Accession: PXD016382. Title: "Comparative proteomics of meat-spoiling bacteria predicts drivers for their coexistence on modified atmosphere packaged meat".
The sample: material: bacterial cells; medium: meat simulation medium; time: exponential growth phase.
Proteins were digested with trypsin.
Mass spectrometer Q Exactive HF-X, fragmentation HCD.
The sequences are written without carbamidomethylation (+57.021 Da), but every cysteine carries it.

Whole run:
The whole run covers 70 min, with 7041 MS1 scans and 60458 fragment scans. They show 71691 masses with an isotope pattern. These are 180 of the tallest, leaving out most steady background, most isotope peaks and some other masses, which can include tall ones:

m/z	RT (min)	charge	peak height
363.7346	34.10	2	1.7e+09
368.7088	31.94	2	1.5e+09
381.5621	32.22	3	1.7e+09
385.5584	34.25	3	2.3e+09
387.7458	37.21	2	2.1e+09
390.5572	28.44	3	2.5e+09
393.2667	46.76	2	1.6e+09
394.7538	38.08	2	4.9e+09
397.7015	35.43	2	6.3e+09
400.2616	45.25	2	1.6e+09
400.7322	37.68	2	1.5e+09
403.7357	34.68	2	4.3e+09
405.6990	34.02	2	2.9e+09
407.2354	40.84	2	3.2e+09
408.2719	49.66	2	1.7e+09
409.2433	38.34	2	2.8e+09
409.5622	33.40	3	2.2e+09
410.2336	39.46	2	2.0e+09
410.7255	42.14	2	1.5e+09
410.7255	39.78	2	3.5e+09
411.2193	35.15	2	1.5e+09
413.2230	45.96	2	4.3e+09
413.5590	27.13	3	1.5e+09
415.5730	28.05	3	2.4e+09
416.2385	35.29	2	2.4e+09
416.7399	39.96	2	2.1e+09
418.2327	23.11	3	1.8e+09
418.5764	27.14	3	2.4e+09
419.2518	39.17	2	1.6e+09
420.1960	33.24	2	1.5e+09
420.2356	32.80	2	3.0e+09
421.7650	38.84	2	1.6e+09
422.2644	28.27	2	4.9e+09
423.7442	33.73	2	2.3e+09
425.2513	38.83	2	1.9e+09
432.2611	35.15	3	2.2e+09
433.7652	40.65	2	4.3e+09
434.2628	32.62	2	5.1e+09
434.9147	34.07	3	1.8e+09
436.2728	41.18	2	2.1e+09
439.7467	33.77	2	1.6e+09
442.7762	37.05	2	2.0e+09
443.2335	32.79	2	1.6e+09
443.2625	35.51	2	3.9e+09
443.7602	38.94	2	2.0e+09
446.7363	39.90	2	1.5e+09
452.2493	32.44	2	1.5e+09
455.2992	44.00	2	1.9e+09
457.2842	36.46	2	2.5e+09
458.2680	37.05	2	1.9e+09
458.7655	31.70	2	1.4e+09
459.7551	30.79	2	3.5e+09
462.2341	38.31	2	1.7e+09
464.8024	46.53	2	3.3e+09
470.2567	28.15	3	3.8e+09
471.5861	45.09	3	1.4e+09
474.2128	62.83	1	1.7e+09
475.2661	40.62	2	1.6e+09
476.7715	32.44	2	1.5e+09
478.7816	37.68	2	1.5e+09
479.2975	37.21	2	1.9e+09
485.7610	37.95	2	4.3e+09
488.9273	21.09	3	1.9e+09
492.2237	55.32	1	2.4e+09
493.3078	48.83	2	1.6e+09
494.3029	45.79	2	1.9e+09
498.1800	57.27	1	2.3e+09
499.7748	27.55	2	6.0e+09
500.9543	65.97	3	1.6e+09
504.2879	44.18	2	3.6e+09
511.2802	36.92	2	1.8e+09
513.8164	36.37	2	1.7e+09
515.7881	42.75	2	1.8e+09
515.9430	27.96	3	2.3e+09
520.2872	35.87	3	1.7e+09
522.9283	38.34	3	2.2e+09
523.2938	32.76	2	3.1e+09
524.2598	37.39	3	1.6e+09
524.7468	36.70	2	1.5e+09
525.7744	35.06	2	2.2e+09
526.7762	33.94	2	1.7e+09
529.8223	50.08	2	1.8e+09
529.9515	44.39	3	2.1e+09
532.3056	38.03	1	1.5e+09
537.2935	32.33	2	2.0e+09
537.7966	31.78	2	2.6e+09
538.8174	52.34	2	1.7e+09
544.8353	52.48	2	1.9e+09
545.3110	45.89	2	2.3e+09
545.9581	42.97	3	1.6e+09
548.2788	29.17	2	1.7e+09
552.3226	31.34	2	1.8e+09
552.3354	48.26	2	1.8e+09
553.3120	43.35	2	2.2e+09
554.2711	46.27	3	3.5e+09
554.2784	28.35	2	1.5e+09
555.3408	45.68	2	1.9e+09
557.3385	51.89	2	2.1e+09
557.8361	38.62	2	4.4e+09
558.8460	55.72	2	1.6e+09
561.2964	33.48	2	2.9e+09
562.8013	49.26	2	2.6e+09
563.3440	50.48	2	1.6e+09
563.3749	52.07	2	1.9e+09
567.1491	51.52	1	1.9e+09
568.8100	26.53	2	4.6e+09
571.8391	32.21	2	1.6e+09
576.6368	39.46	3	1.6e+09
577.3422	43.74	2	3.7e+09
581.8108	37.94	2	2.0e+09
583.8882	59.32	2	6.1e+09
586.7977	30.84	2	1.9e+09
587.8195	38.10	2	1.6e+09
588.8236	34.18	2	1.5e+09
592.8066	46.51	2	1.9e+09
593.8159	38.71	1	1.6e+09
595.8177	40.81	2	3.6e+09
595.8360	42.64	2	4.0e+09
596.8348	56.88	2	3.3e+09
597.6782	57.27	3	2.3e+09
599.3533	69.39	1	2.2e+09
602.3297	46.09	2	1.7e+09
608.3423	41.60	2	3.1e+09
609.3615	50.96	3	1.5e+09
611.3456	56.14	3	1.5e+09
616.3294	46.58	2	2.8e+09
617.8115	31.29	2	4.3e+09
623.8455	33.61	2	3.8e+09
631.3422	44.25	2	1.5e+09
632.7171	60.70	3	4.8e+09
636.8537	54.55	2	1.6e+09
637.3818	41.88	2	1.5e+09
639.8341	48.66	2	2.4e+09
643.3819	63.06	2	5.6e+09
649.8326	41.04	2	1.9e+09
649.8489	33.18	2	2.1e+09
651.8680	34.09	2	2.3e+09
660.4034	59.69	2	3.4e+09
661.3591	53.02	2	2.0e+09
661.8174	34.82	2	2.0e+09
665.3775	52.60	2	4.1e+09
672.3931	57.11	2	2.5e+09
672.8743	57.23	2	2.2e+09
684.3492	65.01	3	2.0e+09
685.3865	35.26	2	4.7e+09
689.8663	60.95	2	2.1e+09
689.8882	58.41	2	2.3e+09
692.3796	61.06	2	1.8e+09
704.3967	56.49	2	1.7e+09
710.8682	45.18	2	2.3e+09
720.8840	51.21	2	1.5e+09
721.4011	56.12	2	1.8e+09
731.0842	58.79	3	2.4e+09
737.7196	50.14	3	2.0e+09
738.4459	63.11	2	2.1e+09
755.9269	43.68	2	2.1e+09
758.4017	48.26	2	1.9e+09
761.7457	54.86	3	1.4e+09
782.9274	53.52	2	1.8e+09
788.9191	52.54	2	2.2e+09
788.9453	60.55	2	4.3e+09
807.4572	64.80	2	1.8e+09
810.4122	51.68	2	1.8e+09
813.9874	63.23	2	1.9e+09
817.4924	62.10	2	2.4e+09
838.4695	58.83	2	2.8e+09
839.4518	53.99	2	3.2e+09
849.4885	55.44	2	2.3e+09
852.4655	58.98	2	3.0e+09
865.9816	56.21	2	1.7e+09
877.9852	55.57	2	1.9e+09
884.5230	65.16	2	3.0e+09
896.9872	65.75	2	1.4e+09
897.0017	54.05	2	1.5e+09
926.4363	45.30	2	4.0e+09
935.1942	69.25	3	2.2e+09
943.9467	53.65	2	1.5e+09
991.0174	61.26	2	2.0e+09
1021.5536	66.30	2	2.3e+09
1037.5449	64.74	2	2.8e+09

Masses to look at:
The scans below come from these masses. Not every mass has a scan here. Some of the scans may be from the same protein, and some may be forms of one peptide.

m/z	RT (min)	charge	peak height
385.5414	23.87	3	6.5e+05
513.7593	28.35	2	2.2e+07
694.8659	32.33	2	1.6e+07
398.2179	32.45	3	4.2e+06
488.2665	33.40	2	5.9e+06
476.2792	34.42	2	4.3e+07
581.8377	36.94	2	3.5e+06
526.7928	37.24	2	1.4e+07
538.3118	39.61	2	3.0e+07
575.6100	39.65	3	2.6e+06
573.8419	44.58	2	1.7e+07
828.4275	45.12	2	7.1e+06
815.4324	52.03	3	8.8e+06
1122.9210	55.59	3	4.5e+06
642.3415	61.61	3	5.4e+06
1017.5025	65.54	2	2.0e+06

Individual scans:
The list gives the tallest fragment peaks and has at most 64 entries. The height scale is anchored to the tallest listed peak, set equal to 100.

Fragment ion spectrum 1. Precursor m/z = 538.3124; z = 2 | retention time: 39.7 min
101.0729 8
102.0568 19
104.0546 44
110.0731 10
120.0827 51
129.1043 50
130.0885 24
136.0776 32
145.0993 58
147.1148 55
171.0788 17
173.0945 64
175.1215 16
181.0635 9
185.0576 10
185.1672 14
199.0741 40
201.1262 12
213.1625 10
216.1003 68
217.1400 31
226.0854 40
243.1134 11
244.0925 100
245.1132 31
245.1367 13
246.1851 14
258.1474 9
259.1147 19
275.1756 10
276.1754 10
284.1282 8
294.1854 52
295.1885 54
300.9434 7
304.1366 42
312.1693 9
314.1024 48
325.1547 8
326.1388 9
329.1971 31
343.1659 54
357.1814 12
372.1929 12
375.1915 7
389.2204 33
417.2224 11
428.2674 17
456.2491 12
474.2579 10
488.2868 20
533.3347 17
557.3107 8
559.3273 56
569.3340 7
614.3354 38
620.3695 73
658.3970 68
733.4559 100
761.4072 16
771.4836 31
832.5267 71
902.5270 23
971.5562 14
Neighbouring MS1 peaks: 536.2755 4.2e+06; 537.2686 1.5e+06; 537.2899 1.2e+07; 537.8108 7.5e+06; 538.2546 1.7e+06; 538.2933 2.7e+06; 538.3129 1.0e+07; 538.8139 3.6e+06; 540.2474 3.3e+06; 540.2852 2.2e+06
Assignment: NEVISSSIVK [95%]
Source protein: Phosphopantetheine adenylyltransferase (coaD, A0A291C119)
Interpreted peaks:
102.0568,imm E
129.1043,y1-H2O
130.0885,y1-NH3
147.1148,y1
216.1003,a2
226.0854,b2-H2O
244.0925,b2
246.1851,y2
325.1547,b3-H2O
326.1388,b3-NH3
343.1659,b3
375.1915,internal ISSS
456.2491,b4
533.3347,y5
620.3695,y6
733.4559,y7
832.5267,y8
Likely co-fragmented peptide: TAMLVAVNQK [z=2] - b2 173.0945, y2 275.1756, b3 304.1366, y3 389.2204, b4 417.2224, y4 488.2868, y5 559.3273, y6 658.3970, y7 771.4836, y8 902.5270

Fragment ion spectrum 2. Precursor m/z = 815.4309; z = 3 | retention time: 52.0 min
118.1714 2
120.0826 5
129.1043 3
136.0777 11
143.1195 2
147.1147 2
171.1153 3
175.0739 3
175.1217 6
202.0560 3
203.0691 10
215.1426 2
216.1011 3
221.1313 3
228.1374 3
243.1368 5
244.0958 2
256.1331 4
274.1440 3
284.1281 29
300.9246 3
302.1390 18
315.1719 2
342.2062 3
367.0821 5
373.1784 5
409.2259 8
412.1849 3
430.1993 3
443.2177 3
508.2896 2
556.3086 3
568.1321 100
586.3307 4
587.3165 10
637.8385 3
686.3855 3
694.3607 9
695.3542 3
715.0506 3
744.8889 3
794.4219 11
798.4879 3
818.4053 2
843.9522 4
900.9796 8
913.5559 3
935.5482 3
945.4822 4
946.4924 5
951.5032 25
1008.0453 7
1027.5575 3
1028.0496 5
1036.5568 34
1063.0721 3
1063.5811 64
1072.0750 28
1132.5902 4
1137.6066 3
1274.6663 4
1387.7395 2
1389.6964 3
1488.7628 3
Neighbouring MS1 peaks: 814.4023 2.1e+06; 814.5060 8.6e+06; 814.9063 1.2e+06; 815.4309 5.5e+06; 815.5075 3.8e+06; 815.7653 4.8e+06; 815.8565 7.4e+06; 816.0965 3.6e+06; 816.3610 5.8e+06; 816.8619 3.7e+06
Assignment: DSVAGLTNVVVDHSDKLAVDYAR [99%]
Source protein: Phosphopantetheine adenylyltransferase (coaD, A0A291C119)
Interpreted peaks:
136.0777,imm Y
143.1195,internal VA-CO
171.1153,internal VA
175.0739,a2
175.1217,y1
203.0691,b2
215.1426,internal LT
216.1011,internal TN
228.1374,internal VAG
274.1440,a3
284.1281,b3-H2O
302.1390,b3
315.1719,internal TNV
373.1784,b4
409.2259,y3
412.1849,b5-H2O
430.1993,b5
637.8385,y11++
694.3607,y6
695.3542,y12++
715.0506,y20+++
744.8889,y13++
794.4219,y14++
843.9522,y15++
900.9796,y16++
935.5482,y8
951.5032,y17++
1008.0453,y18++
1027.5575,y19-H2O++
1028.0496,y19-NH3++
1036.5568,y19++
1063.0721,y20-H2O++
1072.0750,y20++
1137.6066,y10
1274.6663,y11
1389.6964,y12
1488.7628,y13

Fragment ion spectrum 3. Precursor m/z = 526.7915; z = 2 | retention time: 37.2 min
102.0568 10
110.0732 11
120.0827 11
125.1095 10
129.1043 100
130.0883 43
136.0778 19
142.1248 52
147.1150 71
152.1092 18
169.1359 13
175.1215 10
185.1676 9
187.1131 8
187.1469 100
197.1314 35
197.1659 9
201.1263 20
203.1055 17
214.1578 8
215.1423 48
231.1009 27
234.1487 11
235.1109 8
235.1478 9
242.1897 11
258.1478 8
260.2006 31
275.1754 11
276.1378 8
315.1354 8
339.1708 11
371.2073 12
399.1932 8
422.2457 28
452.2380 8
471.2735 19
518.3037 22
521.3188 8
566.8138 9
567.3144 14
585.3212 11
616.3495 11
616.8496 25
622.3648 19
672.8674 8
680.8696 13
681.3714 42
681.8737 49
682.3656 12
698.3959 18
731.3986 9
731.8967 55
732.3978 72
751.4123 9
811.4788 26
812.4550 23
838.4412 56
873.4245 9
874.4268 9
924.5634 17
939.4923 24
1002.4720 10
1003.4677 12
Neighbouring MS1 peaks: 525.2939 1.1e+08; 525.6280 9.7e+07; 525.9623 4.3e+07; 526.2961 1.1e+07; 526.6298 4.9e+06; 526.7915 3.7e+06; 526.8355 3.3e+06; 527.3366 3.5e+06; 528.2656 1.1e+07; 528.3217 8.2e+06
Assignment: LTSETVFQK [99%]
Source protein: Probable cadmium-transporting ATPase (cadA, A0A1D2K928)
Interpreted peaks:
102.0568,imm E
120.0827,imm F
129.1043,y1-H2O
130.0883,y1-NH3
147.1150,y1
187.1469,a2
197.1314,b2-H2O
215.1423,b2
258.1478,y2-NH3
275.1754,y2
422.2457,y3
521.3188,y4
622.3648,y5
751.4123,y6
838.4412,y7
939.4923,y8

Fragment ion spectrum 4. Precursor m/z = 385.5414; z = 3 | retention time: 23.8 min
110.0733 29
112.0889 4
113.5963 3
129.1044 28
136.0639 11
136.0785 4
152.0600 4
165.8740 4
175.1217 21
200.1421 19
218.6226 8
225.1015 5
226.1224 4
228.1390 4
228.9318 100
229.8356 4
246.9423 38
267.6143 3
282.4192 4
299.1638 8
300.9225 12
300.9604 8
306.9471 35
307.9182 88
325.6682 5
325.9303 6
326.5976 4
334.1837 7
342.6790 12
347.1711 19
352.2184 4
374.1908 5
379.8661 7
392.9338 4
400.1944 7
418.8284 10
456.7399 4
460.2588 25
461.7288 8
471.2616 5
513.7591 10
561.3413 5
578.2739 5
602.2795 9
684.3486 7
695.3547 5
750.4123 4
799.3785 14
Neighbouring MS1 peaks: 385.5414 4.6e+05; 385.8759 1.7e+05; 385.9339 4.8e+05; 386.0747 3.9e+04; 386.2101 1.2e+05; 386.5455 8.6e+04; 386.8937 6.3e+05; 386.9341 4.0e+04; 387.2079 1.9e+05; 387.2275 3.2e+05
Assignment: KNLDSHLGDR [99%]
Source protein: ABC transporter permease (BTBSAS_60025, A0A1D2KTF5)
Interpreted peaks:
110.0733,imm H
112.0889,imm R-NH3
175.1217,y1
226.1224,b2-NH3
299.1638,y5++
342.6790,y6++
347.1711,y3
379.8661,parent-NH3+++
400.1944,y7++
456.7399,y8++
460.2588,y4
471.2616,b4
513.7591,y9++
684.3486,y6
695.3547,b6
799.3785,y7

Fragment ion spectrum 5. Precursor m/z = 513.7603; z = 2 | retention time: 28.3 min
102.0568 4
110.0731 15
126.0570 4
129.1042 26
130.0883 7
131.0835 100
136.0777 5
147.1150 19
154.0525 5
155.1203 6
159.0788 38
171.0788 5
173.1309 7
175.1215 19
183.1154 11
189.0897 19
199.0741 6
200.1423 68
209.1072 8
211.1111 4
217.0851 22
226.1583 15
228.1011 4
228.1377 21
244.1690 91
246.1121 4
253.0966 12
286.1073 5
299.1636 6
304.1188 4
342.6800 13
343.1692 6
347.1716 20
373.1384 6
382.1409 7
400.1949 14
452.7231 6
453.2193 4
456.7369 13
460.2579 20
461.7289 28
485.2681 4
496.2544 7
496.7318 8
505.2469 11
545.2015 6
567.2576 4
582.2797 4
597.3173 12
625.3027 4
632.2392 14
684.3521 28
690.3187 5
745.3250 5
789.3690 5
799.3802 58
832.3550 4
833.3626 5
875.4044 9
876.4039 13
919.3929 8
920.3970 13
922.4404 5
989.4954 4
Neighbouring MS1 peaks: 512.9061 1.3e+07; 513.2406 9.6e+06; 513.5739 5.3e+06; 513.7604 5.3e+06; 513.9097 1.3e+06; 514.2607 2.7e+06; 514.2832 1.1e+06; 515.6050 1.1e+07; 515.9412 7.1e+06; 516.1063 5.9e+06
Against scan 4, the neutral mass is about 128.10 Da lighter. The peaks in common include scan 4's y3, y4, y5++, y6, y6++, y7, y7++ and y8++. Shifted by that mass: scan 4's b4 to 343.1692 (b3 here), b6 to 567.2576 (b5 here).
Assignment: NLDSHLGDR [99%]
Source protein: ABC transporter permease (BTBSAS_60025, A0A1D2KTF5)
Interpreted peaks:
110.0731,imm H
175.1215,y1
200.1423,a2
211.1111,b2-NH3
228.1377,b2
299.1636,y5++
342.6800,y6++
343.1692,b3
347.1716,y3
400.1949,y7++
453.2193,internal LDSH
456.7369,y8++
460.2579,y4
505.2469,parent-NH3++
567.2576,b5
597.3173,y5
684.3521,y6
799.3802,y7

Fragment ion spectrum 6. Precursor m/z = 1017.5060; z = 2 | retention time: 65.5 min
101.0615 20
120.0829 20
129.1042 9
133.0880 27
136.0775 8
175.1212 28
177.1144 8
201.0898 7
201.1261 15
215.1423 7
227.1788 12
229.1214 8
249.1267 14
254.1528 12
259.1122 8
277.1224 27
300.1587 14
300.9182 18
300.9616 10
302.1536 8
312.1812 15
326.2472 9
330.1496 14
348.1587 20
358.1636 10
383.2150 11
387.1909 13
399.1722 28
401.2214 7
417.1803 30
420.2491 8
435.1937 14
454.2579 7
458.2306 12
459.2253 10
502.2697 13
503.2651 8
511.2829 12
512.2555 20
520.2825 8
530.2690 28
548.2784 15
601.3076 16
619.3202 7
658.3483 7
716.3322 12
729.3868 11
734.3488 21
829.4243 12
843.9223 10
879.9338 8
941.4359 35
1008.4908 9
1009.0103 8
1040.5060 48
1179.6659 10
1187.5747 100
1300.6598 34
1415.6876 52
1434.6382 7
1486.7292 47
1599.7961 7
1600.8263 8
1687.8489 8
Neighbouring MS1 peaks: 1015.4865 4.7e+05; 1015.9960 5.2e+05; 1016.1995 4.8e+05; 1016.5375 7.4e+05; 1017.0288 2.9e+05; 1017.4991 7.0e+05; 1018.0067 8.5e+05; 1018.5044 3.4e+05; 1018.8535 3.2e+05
Assignment: no reliable match

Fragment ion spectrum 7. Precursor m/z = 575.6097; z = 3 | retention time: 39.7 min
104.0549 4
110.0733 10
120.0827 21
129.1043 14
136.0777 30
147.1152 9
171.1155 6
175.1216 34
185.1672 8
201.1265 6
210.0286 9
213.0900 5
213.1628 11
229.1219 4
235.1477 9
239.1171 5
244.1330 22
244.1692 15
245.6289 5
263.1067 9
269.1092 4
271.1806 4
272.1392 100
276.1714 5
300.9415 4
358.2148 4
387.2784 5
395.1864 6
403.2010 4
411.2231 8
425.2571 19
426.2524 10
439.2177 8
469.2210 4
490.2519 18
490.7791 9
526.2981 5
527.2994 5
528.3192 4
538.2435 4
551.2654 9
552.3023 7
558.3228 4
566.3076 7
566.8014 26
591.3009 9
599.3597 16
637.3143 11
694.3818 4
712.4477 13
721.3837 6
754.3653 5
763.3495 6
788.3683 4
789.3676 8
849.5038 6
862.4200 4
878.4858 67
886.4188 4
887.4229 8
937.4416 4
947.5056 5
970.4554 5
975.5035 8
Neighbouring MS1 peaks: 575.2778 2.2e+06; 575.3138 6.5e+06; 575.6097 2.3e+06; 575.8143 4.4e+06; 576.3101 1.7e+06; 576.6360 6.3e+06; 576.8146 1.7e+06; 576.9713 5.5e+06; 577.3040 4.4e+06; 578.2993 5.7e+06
Assignment: no reliable match

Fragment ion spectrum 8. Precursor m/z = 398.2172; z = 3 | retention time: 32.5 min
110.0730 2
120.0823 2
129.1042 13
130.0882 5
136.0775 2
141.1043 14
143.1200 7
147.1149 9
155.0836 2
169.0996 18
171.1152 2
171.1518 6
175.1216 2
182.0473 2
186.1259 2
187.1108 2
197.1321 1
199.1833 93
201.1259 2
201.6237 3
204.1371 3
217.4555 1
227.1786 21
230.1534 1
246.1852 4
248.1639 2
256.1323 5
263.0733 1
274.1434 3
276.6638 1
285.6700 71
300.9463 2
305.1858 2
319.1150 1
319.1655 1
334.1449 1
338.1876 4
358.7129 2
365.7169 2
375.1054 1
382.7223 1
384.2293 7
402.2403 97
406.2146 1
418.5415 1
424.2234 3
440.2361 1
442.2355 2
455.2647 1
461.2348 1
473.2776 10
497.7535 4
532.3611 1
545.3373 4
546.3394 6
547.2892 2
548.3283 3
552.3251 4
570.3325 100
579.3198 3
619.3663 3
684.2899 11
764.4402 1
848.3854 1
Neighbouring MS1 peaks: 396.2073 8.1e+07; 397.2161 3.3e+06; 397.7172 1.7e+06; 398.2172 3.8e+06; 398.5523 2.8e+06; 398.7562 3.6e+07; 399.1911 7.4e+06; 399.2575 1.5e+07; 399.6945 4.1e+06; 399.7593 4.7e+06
Assignment: VVDDGKGFEVK [90%]
Source protein: Sensor histidine kinase (CNY62_01610, A0A1D2LZ96)
Interpreted peaks:
120.0823,imm F
129.1042,y1-H2O
130.0882,y1-NH3
147.1149,y1
171.1518,a2
246.1852,y2
382.7223,y7++
440.2361,y8++
497.7535,y9++
547.2892,y10++
579.3198,y5
764.4402,y7

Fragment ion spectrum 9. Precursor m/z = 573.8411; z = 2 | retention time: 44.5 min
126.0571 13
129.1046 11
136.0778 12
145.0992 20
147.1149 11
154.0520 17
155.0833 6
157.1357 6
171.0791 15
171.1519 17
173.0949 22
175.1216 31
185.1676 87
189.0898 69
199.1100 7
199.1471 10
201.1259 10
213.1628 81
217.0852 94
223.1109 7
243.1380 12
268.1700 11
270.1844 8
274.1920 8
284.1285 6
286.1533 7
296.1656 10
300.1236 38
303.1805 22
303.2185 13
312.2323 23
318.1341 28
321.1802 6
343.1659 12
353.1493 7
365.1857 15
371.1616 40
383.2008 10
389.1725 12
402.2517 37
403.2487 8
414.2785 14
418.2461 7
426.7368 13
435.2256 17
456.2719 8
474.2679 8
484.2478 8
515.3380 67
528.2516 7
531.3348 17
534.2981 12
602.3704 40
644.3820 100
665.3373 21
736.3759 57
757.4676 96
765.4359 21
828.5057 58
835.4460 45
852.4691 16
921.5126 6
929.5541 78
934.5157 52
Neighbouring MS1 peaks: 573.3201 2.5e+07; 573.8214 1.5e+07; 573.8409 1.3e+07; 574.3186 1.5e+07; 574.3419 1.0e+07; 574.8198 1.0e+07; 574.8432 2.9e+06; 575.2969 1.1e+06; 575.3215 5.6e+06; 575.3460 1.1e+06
Assignment: VIVVAMVNSSK [99%]
Source protein: Phosphopantetheine adenylyltransferase (coaD, A0A291C119)
Interpreted peaks:
129.1046,y1-H2O
147.1149,y1
185.1676,a2
213.1628,b2
270.1844,internal VVA
312.2323,b3
321.1802,y3
435.2256,y4
534.2981,y5
665.3373,y6
736.3759,y7
835.4460,y8
934.5157,y9

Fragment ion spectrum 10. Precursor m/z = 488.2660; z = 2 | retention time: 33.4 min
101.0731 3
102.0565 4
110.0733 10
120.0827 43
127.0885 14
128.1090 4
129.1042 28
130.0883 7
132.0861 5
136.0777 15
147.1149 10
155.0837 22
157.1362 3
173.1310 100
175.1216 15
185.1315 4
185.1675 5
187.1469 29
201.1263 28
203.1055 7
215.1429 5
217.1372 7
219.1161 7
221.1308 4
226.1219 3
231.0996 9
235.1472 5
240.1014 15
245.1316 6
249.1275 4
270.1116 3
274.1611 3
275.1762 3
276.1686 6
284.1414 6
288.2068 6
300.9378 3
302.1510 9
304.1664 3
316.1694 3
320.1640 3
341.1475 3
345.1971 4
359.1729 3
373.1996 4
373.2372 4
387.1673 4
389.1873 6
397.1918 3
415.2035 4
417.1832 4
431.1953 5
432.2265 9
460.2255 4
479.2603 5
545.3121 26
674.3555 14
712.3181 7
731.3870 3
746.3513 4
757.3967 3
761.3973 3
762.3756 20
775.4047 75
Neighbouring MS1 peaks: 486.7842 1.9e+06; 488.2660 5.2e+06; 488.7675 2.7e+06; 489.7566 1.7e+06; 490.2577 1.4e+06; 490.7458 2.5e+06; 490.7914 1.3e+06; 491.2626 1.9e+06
Assignment: SITELQER [99%]
Source protein: Sensor histidine kinase (CNY62_01610, A0A1D2LZ96)
Interpreted peaks:
101.0731,imm Q
102.0565,imm E
173.1310,a2
175.1216,y1
187.1469,internal IT-CO
201.1263,b2
203.1055,internal TE-CO
215.1429,internal IT
231.0996,internal TE
304.1664,y2
415.2035,y3-NH3
432.2265,y3
479.2603,parent-H2O++
545.3121,y4
674.3555,y5
757.3967,y6-H2O
775.4047,y6

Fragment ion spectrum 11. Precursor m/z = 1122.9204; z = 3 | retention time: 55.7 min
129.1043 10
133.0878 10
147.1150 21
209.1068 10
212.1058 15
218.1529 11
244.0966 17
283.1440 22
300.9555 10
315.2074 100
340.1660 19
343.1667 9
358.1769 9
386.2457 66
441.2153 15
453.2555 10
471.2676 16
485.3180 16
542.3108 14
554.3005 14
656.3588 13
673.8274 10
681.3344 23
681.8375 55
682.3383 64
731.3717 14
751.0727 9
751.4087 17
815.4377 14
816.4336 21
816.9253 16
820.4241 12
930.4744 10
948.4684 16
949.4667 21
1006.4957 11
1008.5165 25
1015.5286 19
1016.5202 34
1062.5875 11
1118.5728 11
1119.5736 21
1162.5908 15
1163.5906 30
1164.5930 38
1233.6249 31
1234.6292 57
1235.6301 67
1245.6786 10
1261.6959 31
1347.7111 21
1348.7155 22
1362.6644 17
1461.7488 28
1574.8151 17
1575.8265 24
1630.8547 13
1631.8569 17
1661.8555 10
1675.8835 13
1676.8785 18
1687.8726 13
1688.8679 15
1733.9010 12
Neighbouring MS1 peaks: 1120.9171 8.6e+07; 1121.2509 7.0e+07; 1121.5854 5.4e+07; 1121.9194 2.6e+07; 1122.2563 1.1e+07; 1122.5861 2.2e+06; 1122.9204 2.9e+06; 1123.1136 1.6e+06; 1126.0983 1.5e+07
Assignment: SITELQERYQRQVLASQQLSEQ[Deamidated]SEGGLSAK with an M+2 precursor [20%]; or SITELQERYQRQVLASQQ[Deamidated]LSEQSEGGLSAK with an M+2 precursor [5%]; or SITELQERYQRQVLASQ[Deamidated]QLSEQSEGGLSAK with an M+2 precursor [5%]; or anything else [70%]
Source protein: Sensor histidine kinase (CNY62_01610, A0A1D2LZ96), if the peptide is right
Interpreted peaks (best match):
147.1150,y1
218.1529,y2
816.4336,b13++
1235.6301,b21-H2O++
1630.8547,y29-NH3++
1631.8569,b13

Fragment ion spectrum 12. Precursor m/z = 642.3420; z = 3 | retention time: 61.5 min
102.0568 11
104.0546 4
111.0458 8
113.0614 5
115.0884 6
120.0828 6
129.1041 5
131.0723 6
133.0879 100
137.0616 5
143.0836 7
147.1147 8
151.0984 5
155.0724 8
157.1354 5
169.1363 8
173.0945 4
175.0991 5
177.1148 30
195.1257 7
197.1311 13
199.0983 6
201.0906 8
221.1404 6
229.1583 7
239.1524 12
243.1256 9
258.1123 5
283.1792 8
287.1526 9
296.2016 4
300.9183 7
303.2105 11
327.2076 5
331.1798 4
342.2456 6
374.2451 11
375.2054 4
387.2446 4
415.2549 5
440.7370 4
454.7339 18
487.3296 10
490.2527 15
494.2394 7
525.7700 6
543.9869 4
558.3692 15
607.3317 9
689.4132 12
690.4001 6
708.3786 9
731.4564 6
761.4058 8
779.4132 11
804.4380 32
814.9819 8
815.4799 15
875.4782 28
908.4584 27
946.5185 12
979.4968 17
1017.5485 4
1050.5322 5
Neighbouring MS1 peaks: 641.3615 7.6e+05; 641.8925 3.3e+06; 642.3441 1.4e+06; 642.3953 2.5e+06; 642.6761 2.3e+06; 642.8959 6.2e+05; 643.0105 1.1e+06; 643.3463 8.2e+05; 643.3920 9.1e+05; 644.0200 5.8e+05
Assignment: no peptide assigned

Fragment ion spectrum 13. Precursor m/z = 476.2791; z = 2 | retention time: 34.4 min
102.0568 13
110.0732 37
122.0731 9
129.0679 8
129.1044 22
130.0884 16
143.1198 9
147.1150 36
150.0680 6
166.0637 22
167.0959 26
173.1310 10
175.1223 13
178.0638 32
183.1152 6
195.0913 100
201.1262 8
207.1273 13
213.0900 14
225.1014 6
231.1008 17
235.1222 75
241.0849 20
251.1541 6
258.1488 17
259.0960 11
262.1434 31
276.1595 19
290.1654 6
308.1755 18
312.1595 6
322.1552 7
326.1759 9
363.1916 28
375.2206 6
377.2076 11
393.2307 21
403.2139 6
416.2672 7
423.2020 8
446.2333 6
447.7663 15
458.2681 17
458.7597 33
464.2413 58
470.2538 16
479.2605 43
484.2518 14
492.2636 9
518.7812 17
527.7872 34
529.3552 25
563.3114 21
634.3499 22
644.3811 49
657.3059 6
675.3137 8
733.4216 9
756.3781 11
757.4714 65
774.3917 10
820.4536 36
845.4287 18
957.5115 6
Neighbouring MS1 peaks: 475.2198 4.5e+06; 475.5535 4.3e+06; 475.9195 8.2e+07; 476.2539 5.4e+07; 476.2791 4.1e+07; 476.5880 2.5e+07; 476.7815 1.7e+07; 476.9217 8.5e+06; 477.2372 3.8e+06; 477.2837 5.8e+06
Assignment: GHLDIIQR [99%]
Source protein: Phosphopantetheine adenylyltransferase (coaD, A0A291C119)
Interpreted peaks:
110.0732,imm H
167.0959,a2
175.1223,y1
195.0913,b2
290.1654,b3-H2O
308.1755,b3
416.2672,y3
423.2020,b4
447.7663,y7++
529.3552,y4
644.3811,y5
757.4714,y6
Likely co-fragmented peptide: EEIPHSVAVTTDK [z=3] - y1 147.1150, b2 259.0960, y2 262.1434, y3 363.1916, y4 464.2413, y5 563.3114, y6 634.3499, y7 733.4216, y8 820.4536, y9 957.5115

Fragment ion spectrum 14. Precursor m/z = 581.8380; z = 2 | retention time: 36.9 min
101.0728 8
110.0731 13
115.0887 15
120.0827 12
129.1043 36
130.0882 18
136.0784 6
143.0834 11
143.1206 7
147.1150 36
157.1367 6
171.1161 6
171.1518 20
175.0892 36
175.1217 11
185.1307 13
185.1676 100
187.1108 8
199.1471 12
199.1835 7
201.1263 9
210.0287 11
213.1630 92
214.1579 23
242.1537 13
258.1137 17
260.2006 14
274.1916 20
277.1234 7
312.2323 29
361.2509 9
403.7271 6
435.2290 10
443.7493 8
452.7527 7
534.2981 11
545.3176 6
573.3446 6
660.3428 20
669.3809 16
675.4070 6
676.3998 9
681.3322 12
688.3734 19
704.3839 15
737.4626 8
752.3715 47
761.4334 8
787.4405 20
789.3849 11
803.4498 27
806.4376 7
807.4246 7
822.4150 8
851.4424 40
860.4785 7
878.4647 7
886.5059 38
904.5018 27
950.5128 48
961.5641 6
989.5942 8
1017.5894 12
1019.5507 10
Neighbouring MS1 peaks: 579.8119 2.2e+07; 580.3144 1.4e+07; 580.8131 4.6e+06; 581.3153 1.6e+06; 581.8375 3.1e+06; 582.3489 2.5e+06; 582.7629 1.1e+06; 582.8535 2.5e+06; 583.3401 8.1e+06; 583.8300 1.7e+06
Against scan 9, the neutral mass is about 15.99 Da heavier. Shared peaks include that scan's b2, b3, y1, y4 and y5. Shifted by that mass: that scan's y6 to 681.3322, y7 to 752.3715, y8 to 851.4424, y9 to 950.5128.
Assignment: VIVVAM[Oxidation]VNSSK [99%]
Source protein: Phosphopantetheine adenylyltransferase (coaD, A0A291C119)
Interpreted peaks:
129.1043,y1-H2O
130.0882,y1-NH3
147.1150,y1
185.1676,a2
213.1630,b2
312.2323,b3
435.2290,y4
534.2981,y5
681.3322,y6
688.3734,y7-CH4SO
752.3715,y7
787.4405,y8-CH4SO
851.4424,y8
950.5128,y9
Likely co-fragmented peptide: VRGEYVVTIK [z=2] - y2 260.2006, y3 361.2509, b6 704.3839, b7 803.4498, b8 904.5018, b9 1017.5894

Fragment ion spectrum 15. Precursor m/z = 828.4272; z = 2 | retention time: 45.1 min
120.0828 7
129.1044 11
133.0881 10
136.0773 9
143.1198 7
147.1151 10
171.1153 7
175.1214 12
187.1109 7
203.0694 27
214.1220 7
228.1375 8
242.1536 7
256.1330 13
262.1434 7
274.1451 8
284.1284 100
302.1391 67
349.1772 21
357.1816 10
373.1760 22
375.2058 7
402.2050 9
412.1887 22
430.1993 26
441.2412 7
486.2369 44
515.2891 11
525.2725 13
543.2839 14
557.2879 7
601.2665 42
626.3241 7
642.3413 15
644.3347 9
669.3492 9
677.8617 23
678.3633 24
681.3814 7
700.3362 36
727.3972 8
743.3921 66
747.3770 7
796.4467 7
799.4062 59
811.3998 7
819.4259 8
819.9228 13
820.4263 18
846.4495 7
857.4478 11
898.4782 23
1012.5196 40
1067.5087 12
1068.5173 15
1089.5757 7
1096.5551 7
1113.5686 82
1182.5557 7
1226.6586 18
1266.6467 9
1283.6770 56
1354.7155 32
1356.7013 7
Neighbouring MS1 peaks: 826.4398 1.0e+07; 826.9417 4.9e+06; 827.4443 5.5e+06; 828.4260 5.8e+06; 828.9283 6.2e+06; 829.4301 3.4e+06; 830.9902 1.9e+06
Against scan 2, the neutral mass is about 788.43 Da lighter. Shared peaks include scan 2's b2, b3, b4 and b5. Moved by the same mass: scan 2's y8 to 147.1151 (y1 here), y10 to 349.1772 (y3 here), y11 to 486.2369 (y4 here), y12 to 601.2665 (y5 here), y13 to 700.3362 (y6 here).
Assignment: DSVAGLTNVVVDHSDK [99%]
Source protein: Phosphopantetheine adenylyltransferase (coaD, A0A291C119)
Interpreted peaks:
129.1044,y1-H2O
143.1198,internal VA-CO
147.1151,y1
171.1153,internal VA
187.1109,internal SV
203.0694,b2
214.1220,internal NV
228.1375,internal VAG
242.1536,internal AGL
262.1434,y2
274.1451,a3
284.1284,b3-H2O
302.1391,b3
349.1772,y3
373.1760,b4
402.2050,a5
412.1887,b5-H2O
430.1993,b5
486.2369,y4
515.2891,a6
525.2725,b6-H2O
543.2839,b6
557.2879,y10++
601.2665,y5
626.3241,b7-H2O
642.3413,y12++
644.3347,b7
669.3492,y13-NH3++
677.8617,y13++
678.3633,y13++ isotope
700.3362,y6
727.3972,y14++
799.4062,y7
819.4259,parent-H2O++
819.9228,parent-H2O++ isotope
820.4263,parent-H2O++ 2nd isotope
857.4478,b9
898.4782,y8
1012.5196,y9
1113.5686,y10
1226.6586,y11
1266.6467,y12-NH3
1283.6770,y12
1354.7155,y13

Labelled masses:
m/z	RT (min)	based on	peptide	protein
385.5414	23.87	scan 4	KNLDSHLGDR	ABC transporter permease (A0A1D2KTF5)
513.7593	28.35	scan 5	NLDSHLGDR	ABC transporter permease (A0A1D2KTF5)
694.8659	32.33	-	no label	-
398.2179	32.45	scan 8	VVDDGKGFEVK	Sensor histidine kinase (A0A1D2LZ96)
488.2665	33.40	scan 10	SITELQER	Sensor histidine kinase (A0A1D2LZ96)
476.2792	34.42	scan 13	GHLDIIQR	coaD
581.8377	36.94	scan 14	VIVVAM[Oxidation]VNSSK	coaD
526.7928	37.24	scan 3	LTSETVFQK	cadA
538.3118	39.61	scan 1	NEVISSSIVK	coaD
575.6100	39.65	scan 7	no label	-
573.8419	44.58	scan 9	VIVVAMVNSSK	coaD
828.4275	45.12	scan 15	DSVAGLTNVVVDHSDK	coaD
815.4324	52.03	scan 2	DSVAGLTNVVVDHSDKLAVDYAR	coaD
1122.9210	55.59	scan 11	SITELQERYQRQVLASQQLSEQ[Deamidated]SEGGLSAK with an M+2 precursor (only a guess)	Sensor histidine kinase (A0A1D2LZ96), if the peptide is right
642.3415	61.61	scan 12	no label	-
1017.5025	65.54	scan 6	no label	-

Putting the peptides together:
- Scans 1, 2, 9, 13, 14 and 15: 5 peptides of Phosphopantetheine adenylyltransferase (coaD, A0A291C119). These scans cover residues 18-25, 33-43, 58-80 and 125-134 of its 164 residues.
- Scans 4 and 5: 2 peptides of ABC transporter permease (BTBSAS_60025, A0A1D2KTF5). These scans cover residues 10-19 of its 84 residues.
- Scans 8 and 10: 2 peptides of Sensor histidine kinase (CNY62_01610, A0A1D2LZ96). These scans cover residues 109-116 and 292-302 of its 352 residues. Scan 11 may belong here too.